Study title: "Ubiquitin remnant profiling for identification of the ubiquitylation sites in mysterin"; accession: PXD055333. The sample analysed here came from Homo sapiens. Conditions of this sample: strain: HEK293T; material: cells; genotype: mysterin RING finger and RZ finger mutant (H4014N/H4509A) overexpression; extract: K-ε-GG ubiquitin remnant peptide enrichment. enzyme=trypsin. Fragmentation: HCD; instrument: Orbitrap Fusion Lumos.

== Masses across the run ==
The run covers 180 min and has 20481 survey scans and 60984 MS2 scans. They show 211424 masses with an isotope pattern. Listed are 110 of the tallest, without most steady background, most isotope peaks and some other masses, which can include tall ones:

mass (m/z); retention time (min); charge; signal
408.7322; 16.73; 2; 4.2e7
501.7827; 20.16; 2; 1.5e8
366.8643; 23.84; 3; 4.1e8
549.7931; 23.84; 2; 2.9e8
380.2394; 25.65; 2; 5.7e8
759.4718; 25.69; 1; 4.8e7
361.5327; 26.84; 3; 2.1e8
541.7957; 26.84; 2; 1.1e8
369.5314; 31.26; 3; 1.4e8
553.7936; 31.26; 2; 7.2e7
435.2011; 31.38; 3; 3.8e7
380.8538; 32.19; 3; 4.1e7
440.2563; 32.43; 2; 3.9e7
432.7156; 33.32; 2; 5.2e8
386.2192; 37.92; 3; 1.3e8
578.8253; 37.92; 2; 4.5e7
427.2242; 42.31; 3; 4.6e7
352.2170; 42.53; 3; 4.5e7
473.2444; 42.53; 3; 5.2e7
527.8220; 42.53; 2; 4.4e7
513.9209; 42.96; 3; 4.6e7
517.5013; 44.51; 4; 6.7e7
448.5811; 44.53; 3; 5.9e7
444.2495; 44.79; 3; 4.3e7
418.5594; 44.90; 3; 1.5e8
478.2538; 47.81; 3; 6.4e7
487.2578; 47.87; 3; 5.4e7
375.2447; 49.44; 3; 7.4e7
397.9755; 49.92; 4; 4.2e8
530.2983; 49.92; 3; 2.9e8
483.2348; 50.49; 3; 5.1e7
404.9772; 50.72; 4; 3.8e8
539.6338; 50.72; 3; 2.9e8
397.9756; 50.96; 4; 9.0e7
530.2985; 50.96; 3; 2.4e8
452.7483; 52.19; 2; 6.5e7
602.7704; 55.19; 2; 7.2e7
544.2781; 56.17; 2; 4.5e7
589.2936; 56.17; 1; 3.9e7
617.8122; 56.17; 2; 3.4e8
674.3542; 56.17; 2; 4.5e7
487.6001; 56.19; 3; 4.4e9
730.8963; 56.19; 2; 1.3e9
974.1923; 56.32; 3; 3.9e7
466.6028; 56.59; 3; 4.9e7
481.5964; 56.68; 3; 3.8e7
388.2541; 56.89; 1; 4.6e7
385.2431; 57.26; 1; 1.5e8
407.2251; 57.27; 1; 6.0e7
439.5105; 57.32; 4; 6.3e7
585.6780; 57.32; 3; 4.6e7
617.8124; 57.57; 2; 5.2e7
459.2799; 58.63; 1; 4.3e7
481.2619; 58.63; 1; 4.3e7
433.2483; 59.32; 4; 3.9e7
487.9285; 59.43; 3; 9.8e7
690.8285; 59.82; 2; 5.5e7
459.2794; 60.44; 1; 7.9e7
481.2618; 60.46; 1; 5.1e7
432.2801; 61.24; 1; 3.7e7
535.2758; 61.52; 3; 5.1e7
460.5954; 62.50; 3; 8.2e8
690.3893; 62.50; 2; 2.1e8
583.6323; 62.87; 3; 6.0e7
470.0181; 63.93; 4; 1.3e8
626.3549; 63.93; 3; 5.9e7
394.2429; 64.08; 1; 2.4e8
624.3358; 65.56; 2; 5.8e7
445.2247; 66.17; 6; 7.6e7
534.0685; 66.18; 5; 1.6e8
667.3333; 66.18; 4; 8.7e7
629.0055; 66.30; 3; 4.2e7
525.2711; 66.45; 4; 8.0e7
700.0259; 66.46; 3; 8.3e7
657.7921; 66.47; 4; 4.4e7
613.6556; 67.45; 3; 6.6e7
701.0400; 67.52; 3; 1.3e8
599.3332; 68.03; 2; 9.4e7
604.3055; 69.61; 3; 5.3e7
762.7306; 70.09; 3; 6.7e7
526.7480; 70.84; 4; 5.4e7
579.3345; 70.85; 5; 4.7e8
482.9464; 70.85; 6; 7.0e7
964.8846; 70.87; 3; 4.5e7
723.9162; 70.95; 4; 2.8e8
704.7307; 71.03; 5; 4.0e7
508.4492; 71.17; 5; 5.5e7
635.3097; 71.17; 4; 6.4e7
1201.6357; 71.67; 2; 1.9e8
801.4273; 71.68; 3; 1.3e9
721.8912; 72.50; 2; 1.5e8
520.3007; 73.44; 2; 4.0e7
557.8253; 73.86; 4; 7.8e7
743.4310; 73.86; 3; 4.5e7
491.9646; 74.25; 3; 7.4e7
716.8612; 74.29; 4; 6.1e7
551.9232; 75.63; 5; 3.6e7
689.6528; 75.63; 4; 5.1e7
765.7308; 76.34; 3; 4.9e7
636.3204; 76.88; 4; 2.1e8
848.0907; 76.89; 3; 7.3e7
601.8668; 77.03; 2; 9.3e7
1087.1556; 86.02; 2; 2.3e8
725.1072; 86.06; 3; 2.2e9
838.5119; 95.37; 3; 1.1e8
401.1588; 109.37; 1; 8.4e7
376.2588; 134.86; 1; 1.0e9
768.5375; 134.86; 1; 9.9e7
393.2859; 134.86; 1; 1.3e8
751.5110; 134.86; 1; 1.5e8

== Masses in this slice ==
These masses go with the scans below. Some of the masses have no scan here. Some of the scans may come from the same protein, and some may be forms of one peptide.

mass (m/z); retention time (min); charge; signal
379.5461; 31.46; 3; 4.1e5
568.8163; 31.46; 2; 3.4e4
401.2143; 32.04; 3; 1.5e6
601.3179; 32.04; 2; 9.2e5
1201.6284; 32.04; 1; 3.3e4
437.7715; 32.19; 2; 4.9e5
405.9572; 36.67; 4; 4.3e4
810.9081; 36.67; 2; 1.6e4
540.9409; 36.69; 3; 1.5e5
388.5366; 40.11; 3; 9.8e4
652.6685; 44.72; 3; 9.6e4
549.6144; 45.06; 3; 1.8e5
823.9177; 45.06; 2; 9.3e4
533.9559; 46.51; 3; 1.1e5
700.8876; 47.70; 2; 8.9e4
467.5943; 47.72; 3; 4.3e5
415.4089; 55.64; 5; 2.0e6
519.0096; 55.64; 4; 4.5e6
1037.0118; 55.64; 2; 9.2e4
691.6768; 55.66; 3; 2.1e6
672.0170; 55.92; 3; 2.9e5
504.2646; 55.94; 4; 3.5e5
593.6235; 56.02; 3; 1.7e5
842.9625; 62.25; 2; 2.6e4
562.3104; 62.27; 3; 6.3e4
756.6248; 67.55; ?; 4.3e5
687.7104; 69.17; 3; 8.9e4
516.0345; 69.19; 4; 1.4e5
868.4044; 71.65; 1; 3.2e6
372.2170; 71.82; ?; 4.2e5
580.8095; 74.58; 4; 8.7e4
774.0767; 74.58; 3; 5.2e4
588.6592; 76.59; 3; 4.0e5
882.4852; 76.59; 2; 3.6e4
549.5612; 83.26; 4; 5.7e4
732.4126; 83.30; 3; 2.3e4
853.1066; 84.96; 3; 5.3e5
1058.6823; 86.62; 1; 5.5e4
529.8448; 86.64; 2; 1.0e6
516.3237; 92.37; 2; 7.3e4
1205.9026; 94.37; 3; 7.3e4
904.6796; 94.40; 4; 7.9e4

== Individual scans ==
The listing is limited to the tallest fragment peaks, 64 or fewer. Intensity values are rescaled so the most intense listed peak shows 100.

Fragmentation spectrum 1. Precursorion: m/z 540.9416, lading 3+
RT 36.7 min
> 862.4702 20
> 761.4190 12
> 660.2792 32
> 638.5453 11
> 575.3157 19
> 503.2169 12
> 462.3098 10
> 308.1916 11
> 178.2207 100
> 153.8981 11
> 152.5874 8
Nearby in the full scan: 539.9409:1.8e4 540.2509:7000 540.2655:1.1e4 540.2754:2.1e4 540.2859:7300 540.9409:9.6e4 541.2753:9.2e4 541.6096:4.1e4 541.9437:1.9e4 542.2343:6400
Candidate peptides:
#1 KETEGDVTSVK(+114.04)DAK (85%)
From: T-complex protein 1 subunit theta (CCT8, P50990)
Labelled peaks:
mz,ion
660.2792,b6
862.4702,y7
575.3157,y4
761.4190,y6

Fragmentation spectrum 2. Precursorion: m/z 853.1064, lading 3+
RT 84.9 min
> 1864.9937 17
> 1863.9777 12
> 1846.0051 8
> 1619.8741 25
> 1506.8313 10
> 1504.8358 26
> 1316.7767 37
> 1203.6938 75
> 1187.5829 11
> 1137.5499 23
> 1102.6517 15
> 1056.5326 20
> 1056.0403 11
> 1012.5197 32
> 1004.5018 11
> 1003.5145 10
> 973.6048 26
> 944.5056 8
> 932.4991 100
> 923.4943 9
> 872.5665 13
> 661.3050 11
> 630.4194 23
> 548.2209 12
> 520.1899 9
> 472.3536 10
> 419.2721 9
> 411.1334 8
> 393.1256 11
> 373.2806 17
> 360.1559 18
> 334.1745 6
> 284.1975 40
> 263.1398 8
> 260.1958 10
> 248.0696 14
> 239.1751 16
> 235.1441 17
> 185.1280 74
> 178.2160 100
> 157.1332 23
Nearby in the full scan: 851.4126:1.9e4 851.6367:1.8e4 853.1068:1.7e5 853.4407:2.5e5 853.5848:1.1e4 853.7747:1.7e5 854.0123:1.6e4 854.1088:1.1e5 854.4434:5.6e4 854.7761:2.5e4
Candidate peptides:
#1 IAVYSC(+57.02)PFDGMITETK(+114.04)GTVLIK (99%)
From: T-complex protein 1 subunit theta (CCT8, P50990)
Labelled peaks:
mz,ion
932.4991,y16++
1203.6938,y10
185.1280,b2
284.1975,b3
1316.7767,y11
1012.5197,y17++
1504.8358,y13
973.6048,y8
1619.8741,y14
630.4194,y6
157.1332,a2
1137.5499,y19++
1056.5326,y18++ isotope
360.1559,int PFD
373.2806,y3
235.1441,int VY-CO
1864.9937,y16 isotope
1102.6517,y9
248.0696,int SC(+57.02)
872.5665,y7
548.2209,int PFDGM
1863.9777,y16
393.1256,int YSC(+57.02)-H2O
661.3050,int PFDGMI
1056.0403,y18++
260.1958,y2
1003.5145,y17-H2O++
472.3536,y4
923.4943,y16-H2O++
520.1899,int C(+57.02)PFD
1846.0051,y16-H2O
411.1334,int YSC(+57.02)
263.1398,int VY
334.1745,int AVY

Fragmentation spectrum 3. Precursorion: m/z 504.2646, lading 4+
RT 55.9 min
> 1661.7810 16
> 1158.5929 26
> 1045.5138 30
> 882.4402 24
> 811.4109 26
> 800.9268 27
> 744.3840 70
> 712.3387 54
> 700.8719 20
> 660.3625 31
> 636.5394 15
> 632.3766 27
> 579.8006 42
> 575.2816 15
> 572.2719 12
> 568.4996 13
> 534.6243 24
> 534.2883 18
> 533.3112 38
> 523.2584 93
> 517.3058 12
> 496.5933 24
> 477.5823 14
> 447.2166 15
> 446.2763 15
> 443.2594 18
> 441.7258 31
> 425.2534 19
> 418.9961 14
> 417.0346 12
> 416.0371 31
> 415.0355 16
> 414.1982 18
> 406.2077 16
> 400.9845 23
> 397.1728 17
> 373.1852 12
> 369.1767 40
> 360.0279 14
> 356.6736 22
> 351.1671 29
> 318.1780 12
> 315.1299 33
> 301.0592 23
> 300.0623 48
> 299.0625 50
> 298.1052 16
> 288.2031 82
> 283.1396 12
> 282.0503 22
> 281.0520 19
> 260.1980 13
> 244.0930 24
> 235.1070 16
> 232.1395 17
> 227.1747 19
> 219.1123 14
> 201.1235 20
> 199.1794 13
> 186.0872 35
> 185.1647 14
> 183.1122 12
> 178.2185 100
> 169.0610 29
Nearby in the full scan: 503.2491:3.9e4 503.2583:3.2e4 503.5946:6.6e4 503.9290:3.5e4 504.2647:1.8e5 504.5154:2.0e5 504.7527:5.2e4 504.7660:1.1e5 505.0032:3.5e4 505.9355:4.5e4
Candidate peptides:
#1 ANEVISK(+114.04)LYAVHQEGNK (99%)
From: T-complex protein 1 subunit theta (CCT8, P50990)
Labelled peaks:
mz,ion
523.2584,y9++
744.3840,y12++
712.3387,y6
579.8006,y10++
186.0872,b2
315.1299,b3
441.7258,y8++
1045.5138,y9
169.0610,b2-NH3
800.9268,y13++
811.4109,y7
1158.5929,y10
244.0930,int NE
882.4402,y8
534.6243,y13+++ isotope
496.5933,y12+++
356.6736,y6++
201.1235,int IS
700.8719,y11++
425.2534,int ISK(+114.04)-H2O
534.2883,y13+++
414.1982,b4
443.2594,int ISK(+114.04)
397.1728,b4-NH3
406.2077,y7++
298.1052,b3-NH3
235.1070,int YA
447.2166,y4
575.2816,y5
183.1122,int IS-H2O
318.1780,y3

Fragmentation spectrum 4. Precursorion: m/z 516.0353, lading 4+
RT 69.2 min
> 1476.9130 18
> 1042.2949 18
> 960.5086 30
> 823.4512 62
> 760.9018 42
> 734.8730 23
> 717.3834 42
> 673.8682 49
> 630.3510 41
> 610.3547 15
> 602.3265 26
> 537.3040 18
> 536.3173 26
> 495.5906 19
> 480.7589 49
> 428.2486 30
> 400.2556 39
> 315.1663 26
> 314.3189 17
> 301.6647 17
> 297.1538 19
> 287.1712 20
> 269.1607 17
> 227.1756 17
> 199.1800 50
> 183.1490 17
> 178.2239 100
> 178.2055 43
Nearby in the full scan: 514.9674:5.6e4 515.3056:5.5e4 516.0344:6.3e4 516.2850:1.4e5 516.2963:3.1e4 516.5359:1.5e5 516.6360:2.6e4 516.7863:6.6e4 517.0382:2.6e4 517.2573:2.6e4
Candidate peptides:
#1 ILGSGISSSSVLHGMVFK(+114.04)K (95%)
From: T-complex protein 1 subunit theta (CCT8, P50990)
Labelled peaks:
mz,ion
823.4512,y6
199.1800,a2
480.7589,y7++
673.8682,y11++
760.9018,y13++
717.3834,y12++
630.3510,y10++
400.2556,a5
960.5086,y7
428.2486,b5
536.3173,y3
315.1663,int LGSG
537.3040,y8++
227.1756,b2
610.3547,b7-H2O

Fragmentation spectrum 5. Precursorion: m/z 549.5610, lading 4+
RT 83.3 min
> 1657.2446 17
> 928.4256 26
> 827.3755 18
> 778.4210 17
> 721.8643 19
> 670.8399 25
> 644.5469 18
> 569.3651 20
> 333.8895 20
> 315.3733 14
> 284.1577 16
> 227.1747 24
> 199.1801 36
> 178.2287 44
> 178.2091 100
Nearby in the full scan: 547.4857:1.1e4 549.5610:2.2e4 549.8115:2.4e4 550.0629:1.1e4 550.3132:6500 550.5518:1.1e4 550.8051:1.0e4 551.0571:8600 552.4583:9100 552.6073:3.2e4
Candidate peptides:
#1 STLLLLLTGK(+114.04)LTPTHGEMR (60%)
From: ATP-binding cassette sub-family F member 1 (ABCF1, Q8NE71), if the peptide is right
Labelled peaks:
mz,ion
928.4256,y8
670.8399,y11++
827.3755,y7
284.1577,b3-H2O

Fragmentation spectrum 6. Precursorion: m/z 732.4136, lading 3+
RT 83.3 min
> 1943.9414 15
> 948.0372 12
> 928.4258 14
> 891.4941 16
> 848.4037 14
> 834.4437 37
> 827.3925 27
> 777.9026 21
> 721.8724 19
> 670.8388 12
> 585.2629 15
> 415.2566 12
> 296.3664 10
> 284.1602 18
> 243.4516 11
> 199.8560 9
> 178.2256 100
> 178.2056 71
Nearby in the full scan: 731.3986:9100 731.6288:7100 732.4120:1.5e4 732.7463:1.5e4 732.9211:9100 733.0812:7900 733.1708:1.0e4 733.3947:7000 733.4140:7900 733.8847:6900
Candidate peptides:
#1 STLLLLLTGK(+114.04)LTPTHGEMR (90%)
From: ATP-binding cassette sub-family F member 1 (ABCF1, Q8NE71)
Labelled peaks:
mz,ion
834.4437,y14++
777.9026,y13++
284.1602,b3-H2O
928.4258,y8
415.2566,b4
670.8388,y11++

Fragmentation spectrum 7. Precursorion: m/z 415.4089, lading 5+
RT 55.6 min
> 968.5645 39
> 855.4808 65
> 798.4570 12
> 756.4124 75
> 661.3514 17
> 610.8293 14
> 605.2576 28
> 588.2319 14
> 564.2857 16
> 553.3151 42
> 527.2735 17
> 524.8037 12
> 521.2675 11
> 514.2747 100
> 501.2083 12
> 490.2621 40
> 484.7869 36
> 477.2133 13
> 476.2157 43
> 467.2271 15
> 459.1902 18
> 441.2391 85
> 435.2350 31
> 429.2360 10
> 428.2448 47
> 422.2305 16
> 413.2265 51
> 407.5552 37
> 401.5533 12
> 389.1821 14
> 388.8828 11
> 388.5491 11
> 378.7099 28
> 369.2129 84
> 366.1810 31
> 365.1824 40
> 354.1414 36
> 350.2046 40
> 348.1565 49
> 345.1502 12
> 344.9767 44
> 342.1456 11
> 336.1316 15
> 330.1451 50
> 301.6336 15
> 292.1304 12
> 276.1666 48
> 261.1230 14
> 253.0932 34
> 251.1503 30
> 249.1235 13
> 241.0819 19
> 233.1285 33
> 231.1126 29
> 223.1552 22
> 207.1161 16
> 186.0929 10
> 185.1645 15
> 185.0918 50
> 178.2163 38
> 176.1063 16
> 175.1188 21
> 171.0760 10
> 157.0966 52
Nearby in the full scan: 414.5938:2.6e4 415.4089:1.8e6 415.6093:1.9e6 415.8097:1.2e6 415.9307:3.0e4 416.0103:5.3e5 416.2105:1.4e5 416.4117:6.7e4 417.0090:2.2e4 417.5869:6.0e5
Candidate peptides:
#1 SPYQEFTDHLVK(+114.04)THTR (98%)
From: Small ribosomal subunit protein uS5 (RPS2, P15880)
Labelled peaks:
mz,ion
514.2747,y4
441.2391,y10+++
369.2129,y8+++
756.4124,y5
855.4808,y6
157.0966,a2
413.2265,y3
185.0918,b2
330.1451,b3-H2O
348.1565,b3
276.1666,y2
428.2448,y6++
476.2157,b4
553.3151,y8++
490.2621,y11+++
968.5645,y7
407.5552,y9+++
484.7869,y7++
354.1414,int TDH
253.0932,int DH
233.1285,int PY-CO
366.1810,int DHL
251.1503,int HL
231.1126,int FT-H2O
378.7099,y5++
605.2576,b5
223.1552,int HL-CO
175.1188,y1
459.1902,b4-NH3
661.3514,y10++
207.1161,y3++
467.2271,int TDHL
336.1316,int TDH-H2O
261.1230,int PY
389.1821,int PYQ
588.2319,b5-NH3
610.8293,y9++
249.1235,int FT
292.1304,int YQ
501.2083,int FTDH
186.0929,b2 isotope

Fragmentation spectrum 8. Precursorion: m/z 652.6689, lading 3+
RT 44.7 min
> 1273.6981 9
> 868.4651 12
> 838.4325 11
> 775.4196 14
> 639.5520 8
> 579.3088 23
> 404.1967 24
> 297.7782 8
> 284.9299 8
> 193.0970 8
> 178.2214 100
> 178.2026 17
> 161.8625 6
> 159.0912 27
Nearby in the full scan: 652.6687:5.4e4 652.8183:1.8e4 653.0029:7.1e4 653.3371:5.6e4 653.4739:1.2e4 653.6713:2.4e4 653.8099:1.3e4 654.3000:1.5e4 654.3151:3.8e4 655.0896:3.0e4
Candidate peptides:
#1 GYWGNK(+114.04)IGKPHTVPC(+57.02)K (50%)
#2 GYWGNKIGK(+114.04)PHTVPC(+57.02)K (35%)
From: Small ribosomal subunit protein uS5 (RPS2, P15880)
Labelled peaks for the leading candidate:
mz,ion
159.0912,immonium W
404.1967,y3
579.3088,y14+++
775.4196,y13++
868.4651,y14++
838.4325,y7
193.0970,a2

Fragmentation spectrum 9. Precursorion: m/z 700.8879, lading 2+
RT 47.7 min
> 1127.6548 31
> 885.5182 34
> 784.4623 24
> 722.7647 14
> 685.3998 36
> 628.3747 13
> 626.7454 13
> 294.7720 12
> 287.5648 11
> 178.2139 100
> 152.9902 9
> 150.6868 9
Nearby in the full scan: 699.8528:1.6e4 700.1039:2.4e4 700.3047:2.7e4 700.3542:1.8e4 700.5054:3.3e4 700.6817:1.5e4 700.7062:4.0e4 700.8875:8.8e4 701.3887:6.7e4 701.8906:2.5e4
Candidate peptides:
#1 LC(+57.02)K(+114.04)TVGATALPR (90%)
From: T-complex protein 1 subunit theta (CCT8, P50990)
Labelled peaks:
mz,ion
685.3998,y7
885.5182,y9
1127.6548,y10
784.4623,y8
628.3747,y6

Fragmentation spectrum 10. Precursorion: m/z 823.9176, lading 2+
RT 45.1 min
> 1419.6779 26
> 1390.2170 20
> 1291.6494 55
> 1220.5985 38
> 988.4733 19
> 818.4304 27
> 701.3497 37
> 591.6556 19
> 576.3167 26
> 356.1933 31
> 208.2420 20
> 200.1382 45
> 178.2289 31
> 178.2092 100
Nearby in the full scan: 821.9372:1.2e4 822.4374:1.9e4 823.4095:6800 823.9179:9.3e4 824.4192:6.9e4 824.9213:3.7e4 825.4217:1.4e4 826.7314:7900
Candidate peptides:
#1 NIQAC(+57.02)K(+114.04)ELAQTTR (90%)
From: T-complex protein 1 subunit theta (CCT8, P50990)
Labelled peaks:
mz,ion
1291.6494,y10
200.1382,a2
1220.5985,y9
701.3497,y11-H2O++
356.1933,b3
818.4304,y7
576.3167,y5
1419.6779,y11

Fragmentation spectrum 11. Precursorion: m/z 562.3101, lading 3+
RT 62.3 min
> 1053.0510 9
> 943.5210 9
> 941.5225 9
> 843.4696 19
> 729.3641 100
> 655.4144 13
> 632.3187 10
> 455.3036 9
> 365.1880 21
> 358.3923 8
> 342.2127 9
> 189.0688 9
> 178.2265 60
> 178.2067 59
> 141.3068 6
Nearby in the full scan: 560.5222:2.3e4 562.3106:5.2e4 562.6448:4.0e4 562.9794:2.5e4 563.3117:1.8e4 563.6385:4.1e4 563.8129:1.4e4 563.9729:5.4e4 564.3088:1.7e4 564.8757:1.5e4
Candidate peptides:
#1 GMISLK(+114.04)VIPNQQSR (90%)
From: 55 kDa erythrocyte membrane protein (MPP1, Q00013)
Labelled peaks:
mz,ion
729.3641,y6
365.1880,y6++
843.4696,b7
632.3187,y5
941.5225,y8
189.0688,b2
342.2127,int K(+114.04)V

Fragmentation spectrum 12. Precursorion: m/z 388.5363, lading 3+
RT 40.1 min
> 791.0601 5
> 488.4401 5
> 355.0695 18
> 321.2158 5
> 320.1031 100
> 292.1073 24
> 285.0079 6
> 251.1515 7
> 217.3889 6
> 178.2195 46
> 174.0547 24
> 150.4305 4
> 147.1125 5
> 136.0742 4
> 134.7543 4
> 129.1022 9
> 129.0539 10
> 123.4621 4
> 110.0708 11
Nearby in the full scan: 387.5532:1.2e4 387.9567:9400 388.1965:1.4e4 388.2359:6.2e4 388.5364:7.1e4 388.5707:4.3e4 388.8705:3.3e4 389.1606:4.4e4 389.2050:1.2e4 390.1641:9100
Candidate peptides: no confident match

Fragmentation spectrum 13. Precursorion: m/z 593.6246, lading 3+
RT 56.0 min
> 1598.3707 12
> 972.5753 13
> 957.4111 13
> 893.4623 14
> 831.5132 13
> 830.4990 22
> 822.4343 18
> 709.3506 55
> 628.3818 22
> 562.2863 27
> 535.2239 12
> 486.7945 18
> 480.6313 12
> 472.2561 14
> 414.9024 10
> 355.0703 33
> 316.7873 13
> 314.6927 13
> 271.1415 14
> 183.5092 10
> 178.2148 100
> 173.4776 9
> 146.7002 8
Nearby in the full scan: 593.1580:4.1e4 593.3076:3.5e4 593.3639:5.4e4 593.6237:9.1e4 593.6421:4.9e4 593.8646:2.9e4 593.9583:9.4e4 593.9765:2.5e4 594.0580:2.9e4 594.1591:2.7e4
Candidate peptides:
#1 SPGDTAK(+114.04)DALFASQEK (90%)
From: Peroxisomal biogenesis factor 19 (PEX19, P40855)
Labelled peaks:
mz,ion
709.3506,y6
562.2863,y5
822.4343,y7
893.4623,y8
957.4111,b9

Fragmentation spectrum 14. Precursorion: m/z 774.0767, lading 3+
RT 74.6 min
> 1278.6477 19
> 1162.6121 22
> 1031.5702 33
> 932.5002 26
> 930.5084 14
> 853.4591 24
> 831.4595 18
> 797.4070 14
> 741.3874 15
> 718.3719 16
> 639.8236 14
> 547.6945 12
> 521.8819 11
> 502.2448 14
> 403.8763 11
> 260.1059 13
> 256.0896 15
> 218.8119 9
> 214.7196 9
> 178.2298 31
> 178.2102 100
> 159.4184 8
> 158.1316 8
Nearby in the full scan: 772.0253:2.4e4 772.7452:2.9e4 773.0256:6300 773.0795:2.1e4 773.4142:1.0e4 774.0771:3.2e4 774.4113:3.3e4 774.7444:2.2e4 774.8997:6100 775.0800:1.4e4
Candidate peptides:
#1 VC(+57.02)K(+114.04)ILGSGISSSSVLHGMVFK (90%)
From: T-complex protein 1 subunit theta (CCT8, P50990)
Labelled peaks:
mz,ion
853.4591,y17++
1278.6477,y12
831.4595,y7
718.3719,y6
502.2448,b3
639.8236,y12++
930.5084,y8
260.1059,b2

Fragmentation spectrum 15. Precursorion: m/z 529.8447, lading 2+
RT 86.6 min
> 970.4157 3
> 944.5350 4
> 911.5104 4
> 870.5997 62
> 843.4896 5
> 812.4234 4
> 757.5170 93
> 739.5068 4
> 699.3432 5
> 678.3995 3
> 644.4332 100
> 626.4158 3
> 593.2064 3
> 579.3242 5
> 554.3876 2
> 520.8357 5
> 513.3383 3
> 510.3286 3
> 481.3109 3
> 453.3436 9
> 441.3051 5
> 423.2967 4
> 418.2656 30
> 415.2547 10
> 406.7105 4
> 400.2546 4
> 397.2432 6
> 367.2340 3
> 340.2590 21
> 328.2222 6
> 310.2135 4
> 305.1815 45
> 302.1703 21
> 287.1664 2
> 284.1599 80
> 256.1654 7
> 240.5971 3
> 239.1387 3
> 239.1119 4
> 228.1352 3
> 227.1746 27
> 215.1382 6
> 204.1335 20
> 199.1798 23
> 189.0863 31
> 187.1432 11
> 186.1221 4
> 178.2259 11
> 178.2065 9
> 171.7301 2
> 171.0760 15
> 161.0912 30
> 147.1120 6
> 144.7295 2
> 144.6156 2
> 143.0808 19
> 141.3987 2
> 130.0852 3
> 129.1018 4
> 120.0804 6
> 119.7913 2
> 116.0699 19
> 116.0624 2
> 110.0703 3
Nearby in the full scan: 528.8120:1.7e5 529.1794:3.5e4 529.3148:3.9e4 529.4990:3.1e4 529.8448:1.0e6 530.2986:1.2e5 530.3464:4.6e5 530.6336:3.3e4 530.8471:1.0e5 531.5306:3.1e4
Candidate peptides:
#1 STLLLLLTGK (99%)
From: ATP-binding cassette sub-family F member 1 (ABCF1, Q8NE71)
Labelled peaks:
mz,ion
644.4332,y6
757.5170,y7
284.1599,b3-H2O
870.5997,y8
305.1815,y3
189.0863,b2
161.0912,a2
418.2656,y4
227.1746,int LL
199.1798,int LL-CO
340.2590,int LLL
302.1703,b3
204.1335,y2
171.0760,b2-H2O
187.1432,int TL-CO
415.2547,b4
453.3436,int LLLL
147.1120,y1
215.1382,int TL
397.2432,b4-H2O
328.2222,int TLL
520.8357,prec-H2O++
441.3051,int TLLL
739.5068,y7-H2O
129.1018,y1-H2O
186.1221,y2-H2O
310.2135,int TLL-H2O
400.2546,y4-H2O
510.3286,b5-H2O
626.4158,y6-H2O
513.3383,y5-H2O
130.0852,y1-NH3

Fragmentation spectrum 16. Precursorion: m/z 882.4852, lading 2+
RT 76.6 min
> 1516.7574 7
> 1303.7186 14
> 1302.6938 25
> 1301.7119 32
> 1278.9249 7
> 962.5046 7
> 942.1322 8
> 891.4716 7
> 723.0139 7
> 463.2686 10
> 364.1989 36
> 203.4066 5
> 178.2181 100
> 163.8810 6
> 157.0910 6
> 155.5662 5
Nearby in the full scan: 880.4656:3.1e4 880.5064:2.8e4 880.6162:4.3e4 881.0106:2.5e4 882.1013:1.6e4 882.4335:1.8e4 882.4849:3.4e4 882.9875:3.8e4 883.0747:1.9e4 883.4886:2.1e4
Candidate peptides:
#1 (+42.01)-ALHVPK(+114.04)APGFAQMLK (85%)
From: T-complex protein 1 subunit theta (CCT8, P50990)
Labelled peaks:
mz,ion
364.1989,b3
1301.7119,y11
463.2686,b4
891.4716,y8
962.5046,y9

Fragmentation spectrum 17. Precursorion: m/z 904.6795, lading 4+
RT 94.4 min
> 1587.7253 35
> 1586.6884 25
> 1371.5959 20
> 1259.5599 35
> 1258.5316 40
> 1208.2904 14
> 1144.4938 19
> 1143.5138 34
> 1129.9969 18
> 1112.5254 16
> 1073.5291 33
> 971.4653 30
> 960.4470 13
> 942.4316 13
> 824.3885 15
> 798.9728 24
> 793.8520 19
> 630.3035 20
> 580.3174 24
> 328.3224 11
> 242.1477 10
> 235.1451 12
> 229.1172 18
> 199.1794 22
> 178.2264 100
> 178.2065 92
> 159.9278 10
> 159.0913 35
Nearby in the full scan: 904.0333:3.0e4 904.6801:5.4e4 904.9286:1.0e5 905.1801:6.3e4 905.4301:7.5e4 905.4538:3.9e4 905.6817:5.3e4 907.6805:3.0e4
Candidate peptides:
#1 LITETNC(+57.02)QLWVVEEQSVSQIDGDFEDYK(+114.04)R (90%)
From: ATP-binding cassette sub-family F member 1 (ABCF1, Q8NE71)
Labelled peaks:
mz,ion
1258.5316,y9
159.0913,immonium W
1143.5138,y8
1073.5291,b9
971.4653,y6
1586.6884,y12
580.3174,y3
199.1794,a2
1371.5959,y10
793.8520,y12++
229.1172,int VE
824.3885,y5
960.4470,b8
942.4316,b8-H2O
242.1477,int QL

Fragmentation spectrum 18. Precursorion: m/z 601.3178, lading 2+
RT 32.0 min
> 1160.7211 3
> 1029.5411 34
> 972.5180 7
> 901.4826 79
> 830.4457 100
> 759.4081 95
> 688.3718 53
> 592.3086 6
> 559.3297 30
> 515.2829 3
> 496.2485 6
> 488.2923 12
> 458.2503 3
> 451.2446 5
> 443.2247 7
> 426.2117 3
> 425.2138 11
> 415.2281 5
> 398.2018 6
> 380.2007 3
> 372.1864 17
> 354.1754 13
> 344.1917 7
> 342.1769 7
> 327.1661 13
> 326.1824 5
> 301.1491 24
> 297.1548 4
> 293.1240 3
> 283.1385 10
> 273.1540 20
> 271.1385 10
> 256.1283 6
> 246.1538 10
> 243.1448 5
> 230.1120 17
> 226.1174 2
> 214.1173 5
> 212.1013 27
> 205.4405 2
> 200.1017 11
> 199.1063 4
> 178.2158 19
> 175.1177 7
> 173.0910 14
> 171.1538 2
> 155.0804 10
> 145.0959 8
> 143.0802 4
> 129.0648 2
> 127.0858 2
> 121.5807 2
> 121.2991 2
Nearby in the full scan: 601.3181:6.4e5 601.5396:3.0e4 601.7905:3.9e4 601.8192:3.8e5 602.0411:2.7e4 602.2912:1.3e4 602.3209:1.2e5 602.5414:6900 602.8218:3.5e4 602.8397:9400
Candidate peptides:
#1 ATGAAAAEAK(+114.04)AR (99%)
From: ATP-binding cassette sub-family F member 1 (ABCF1, Q8NE71)
Labelled peaks:
mz,ion
830.4457,y7
759.4081,y6
901.4826,y8
688.3718,y5
1029.5411,y10
559.3297,y4
212.1013,b3-H2O
301.1491,b4
273.1540,a4
230.1120,b3
372.1864,b5
173.0910,b2
354.1754,b5-H2O
488.2923,y3
200.1017,int GAA
425.2138,b6-H2O
246.1538,y2
155.0804,b2-H2O
271.1385,int GAAA
283.1385,b4-H2O
145.0959,a2
443.2247,b6
972.5180,y9
175.1177,y1
344.1917,a5
496.2485,b7-H2O
592.3086,prec-H2O++
214.1173,int AAA
451.2446,y8++
415.2281,a6
143.0802,int AA
129.0648,int GA

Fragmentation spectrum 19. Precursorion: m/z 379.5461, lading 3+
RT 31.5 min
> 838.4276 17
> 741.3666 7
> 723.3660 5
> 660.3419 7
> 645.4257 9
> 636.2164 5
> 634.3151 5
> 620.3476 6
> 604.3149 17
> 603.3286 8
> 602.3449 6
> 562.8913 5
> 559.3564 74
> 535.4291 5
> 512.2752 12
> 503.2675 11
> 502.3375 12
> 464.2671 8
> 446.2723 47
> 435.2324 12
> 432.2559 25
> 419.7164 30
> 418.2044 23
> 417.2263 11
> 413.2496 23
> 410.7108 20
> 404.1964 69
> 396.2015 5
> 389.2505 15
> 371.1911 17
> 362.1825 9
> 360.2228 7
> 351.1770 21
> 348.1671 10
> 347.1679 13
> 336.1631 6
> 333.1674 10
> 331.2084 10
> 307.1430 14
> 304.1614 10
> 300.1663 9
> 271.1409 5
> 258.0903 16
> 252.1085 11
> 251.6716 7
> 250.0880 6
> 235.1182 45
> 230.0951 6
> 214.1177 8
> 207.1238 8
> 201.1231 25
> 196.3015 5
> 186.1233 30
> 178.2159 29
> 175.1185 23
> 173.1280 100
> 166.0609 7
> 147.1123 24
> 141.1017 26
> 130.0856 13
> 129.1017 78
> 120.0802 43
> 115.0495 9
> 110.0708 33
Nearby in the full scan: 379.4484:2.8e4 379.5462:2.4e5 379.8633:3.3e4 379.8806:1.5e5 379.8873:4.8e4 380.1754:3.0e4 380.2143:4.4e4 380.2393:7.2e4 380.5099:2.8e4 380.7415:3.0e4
Candidate peptides:
#1 IGKPHTVPC(+57.02)K (99%)
From: Small ribosomal subunit protein uS5 (RPS2, P15880)
Labelled peaks:
mz,ion
129.1017,y1-H2O
404.1964,y3
110.0708,immonium H
419.7164,y7++
141.1017,b3-H2O++
147.1123,y1
410.7108,y7-H2O++
838.4276,y7
371.1911,y6++
604.3149,y5
307.1430,y2
130.0856,y1-NH3
512.2752,y9++
503.2675,y4
362.1825,y6-H2O++
741.3666,y6
723.3660,y6-H2O

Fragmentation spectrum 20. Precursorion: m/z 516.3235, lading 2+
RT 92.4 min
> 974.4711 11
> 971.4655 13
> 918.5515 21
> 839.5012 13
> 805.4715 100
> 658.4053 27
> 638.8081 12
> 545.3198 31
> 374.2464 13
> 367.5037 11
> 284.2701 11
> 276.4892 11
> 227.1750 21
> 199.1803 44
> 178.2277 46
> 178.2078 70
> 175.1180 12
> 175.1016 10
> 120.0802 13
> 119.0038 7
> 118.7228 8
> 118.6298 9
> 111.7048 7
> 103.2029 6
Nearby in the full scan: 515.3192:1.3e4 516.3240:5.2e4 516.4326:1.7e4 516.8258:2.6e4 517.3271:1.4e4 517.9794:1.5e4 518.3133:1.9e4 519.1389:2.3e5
Candidate peptides:
#1 ILFIWAIR (95%)
From: TBC1 domain family member 22A (TBC1D22A, Q8WUA7) (or a close relative)
Labelled peaks:
mz,ion
805.4715,y6
199.1803,a2
545.3198,y4
658.4053,y5
227.1750,b2
918.5515,y7
374.2464,b3
120.0802,immonium F
839.5012,b7-H2O
175.1180,y1

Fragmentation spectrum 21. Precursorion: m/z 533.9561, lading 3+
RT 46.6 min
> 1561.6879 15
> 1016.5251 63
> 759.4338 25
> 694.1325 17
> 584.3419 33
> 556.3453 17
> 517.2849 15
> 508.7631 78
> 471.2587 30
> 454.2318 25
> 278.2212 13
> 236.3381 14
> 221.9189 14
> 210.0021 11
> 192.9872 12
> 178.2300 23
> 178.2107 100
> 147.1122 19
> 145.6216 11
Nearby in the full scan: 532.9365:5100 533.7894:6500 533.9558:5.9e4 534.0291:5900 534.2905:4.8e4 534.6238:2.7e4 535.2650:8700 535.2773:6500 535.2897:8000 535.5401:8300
Candidate peptides:
#1 KDNLIPC(+57.02)K(+114.04)EAGLK (90%)
From: 55 kDa erythrocyte membrane protein (MPP1, Q00013)
Labelled peaks:
mz,ion
508.7631,y8++
1016.5251,y8
584.3419,b5
471.2587,b4
759.4338,y6
454.2318,b4-NH3
147.1122,y1
556.3453,a5

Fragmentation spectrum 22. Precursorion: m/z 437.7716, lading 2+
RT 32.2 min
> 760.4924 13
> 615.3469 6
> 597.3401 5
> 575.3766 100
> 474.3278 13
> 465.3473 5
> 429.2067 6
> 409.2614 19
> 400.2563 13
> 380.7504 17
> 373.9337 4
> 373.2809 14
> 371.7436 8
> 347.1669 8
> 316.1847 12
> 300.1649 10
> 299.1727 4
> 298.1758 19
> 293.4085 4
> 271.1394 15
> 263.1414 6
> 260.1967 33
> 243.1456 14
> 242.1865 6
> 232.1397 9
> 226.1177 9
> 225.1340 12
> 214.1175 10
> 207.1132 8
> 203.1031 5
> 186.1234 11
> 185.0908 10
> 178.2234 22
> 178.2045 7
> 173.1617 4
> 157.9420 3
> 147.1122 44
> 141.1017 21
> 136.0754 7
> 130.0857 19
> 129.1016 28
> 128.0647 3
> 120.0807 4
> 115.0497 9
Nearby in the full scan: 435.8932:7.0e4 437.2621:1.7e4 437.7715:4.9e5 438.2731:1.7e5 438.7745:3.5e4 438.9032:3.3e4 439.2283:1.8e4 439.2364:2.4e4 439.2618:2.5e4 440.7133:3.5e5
Candidate peptides:
#1 GK(+114.04)TTLLK (70%)
#2 GK(+114.04)TTILK (20%)
From: ATP-binding cassette sub-family F member 1 (ABCF1, Q8NE71) (or a close relative)
Labelled peaks for the leading candidate:
mz,ion
575.3766,y5
147.1122,y1
260.1967,y2
129.1016,y1-H2O
409.2614,y6++
130.0857,y1-NH3
298.1758,int TTL-H2O
373.2809,y3
400.2563,y6-H2O++
474.3278,y4
316.1847,int TTL
300.1649,b2
185.0908,int TT-H2O
242.1865,y2-H2O
615.3469,b5
203.1031,int TT
597.3401,b5-H2O
299.1727,b5-H2O++

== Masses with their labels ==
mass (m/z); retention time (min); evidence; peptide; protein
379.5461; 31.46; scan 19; IGKPHTVPC(+57.02)K; RPS2
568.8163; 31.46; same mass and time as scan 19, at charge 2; IGKPHTVPC(+57.02)K; RPS2
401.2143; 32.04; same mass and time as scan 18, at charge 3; ATGAAAAEAK(+114.04)AR; ABCF1
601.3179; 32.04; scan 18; ATGAAAAEAK(+114.04)AR; ABCF1
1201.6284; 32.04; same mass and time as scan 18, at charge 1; ATGAAAAEAK(+114.04)AR; ABCF1
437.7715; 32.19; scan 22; GK(+114.04)TTLLK (I or L uncertain); ABCF1 (or a close relative)
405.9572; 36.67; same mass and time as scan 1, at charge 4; KETEGDVTSVK(+114.04)DAK; CCT8
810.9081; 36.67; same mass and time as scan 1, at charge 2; KETEGDVTSVK(+114.04)DAK; CCT8
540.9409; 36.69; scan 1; KETEGDVTSVK(+114.04)DAK; CCT8
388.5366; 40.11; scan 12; unassigned; -
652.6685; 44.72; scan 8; GYWGNK(+114.04)IGKPHTVPC(+57.02)K (site uncertain); RPS2
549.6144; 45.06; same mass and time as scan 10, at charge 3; NIQAC(+57.02)K(+114.04)ELAQTTR; CCT8
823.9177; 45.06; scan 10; NIQAC(+57.02)K(+114.04)ELAQTTR; CCT8
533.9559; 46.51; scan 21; KDNLIPC(+57.02)K(+114.04)EAGLK; MPP1
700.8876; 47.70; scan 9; LC(+57.02)K(+114.04)TVGATALPR; CCT8
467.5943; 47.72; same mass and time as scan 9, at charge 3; LC(+57.02)K(+114.04)TVGATALPR; CCT8
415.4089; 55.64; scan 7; SPYQEFTDHLVK(+114.04)THTR; RPS2
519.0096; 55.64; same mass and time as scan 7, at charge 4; SPYQEFTDHLVK(+114.04)THTR; RPS2
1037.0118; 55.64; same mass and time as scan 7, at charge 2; SPYQEFTDHLVK(+114.04)THTR; RPS2
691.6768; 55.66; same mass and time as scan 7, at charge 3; SPYQEFTDHLVK(+114.04)THTR; RPS2
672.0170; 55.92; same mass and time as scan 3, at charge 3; ANEVISK(+114.04)LYAVHQEGNK; CCT8
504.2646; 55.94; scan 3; ANEVISK(+114.04)LYAVHQEGNK; CCT8
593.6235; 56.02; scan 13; SPGDTAK(+114.04)DALFASQEK; PEX19
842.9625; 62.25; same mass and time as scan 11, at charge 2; GMISLK(+114.04)VIPNQQSR; MPP1
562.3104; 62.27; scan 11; GMISLK(+114.04)VIPNQQSR; MPP1
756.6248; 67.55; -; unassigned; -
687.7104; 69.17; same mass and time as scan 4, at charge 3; ILGSGISSSSVLHGMVFK(+114.04)K; CCT8
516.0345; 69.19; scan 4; ILGSGISSSSVLHGMVFK(+114.04)K; CCT8
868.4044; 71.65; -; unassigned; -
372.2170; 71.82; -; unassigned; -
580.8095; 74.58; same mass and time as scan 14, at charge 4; VC(+57.02)K(+114.04)ILGSGISSSSVLHGMVFK; CCT8
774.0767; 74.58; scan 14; VC(+57.02)K(+114.04)ILGSGISSSSVLHGMVFK; CCT8
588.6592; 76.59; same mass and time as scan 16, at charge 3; (+42.01)-ALHVPK(+114.04)APGFAQMLK; CCT8
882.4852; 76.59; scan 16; (+42.01)-ALHVPK(+114.04)APGFAQMLK; CCT8
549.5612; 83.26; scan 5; STLLLLLTGK(+114.04)LTPTHGEMR (uncertain); ABCF1, if the peptide is right
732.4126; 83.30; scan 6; STLLLLLTGK(+114.04)LTPTHGEMR; ABCF1
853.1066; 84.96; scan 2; IAVYSC(+57.02)PFDGMITETK(+114.04)GTVLIK; CCT8
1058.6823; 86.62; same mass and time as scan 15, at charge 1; STLLLLLTGK; ABCF1
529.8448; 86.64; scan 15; STLLLLLTGK; ABCF1
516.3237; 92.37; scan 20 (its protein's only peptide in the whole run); ILFIWAIR; TBC1D22A (or a close relative) (rests on one peptide)
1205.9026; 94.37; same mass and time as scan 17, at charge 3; LITETNC(+57.02)QLWVVEEQSVSQIDGDFEDYK(+114.04)R; ABCF1
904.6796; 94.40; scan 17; LITETNC(+57.02)QLWVVEEQSVSQIDGDFEDYK(+114.04)R; ABCF1

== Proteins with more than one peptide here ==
- Scans 1, 2, 3, 4, 9, 10, 14 and 16: 8 peptides of T-complex protein 1 subunit theta (CCT8, P50990). These scans cover residues 2-16, 32-44, 204-260, 324-335 and 460-476 of its 548 residues.
- Scans 6, 15, 17, 18 and 22: 5 peptides of ATP-binding cassette sub-family F member 1 (ABCF1, Q8NE71). These scans cover residues 341-347, 421-432, 665-683 and 801-829 of its 845 residues. 1 of the peptides could also come from a close relative. Scan 5 may belong here too.
- Scans 7, 8 and 19: 3 peptides of Small ribosomal subunit protein uS5 (RPS2, P15880). These scans cover residues 168-183 and 264-279 of its 293 residues.
- Scans 11 and 21: 2 peptides of 55 kDa erythrocyte membrane protein (MPP1, Q00013). These scans cover residues 142-155 and 173-185 of its 466 residues.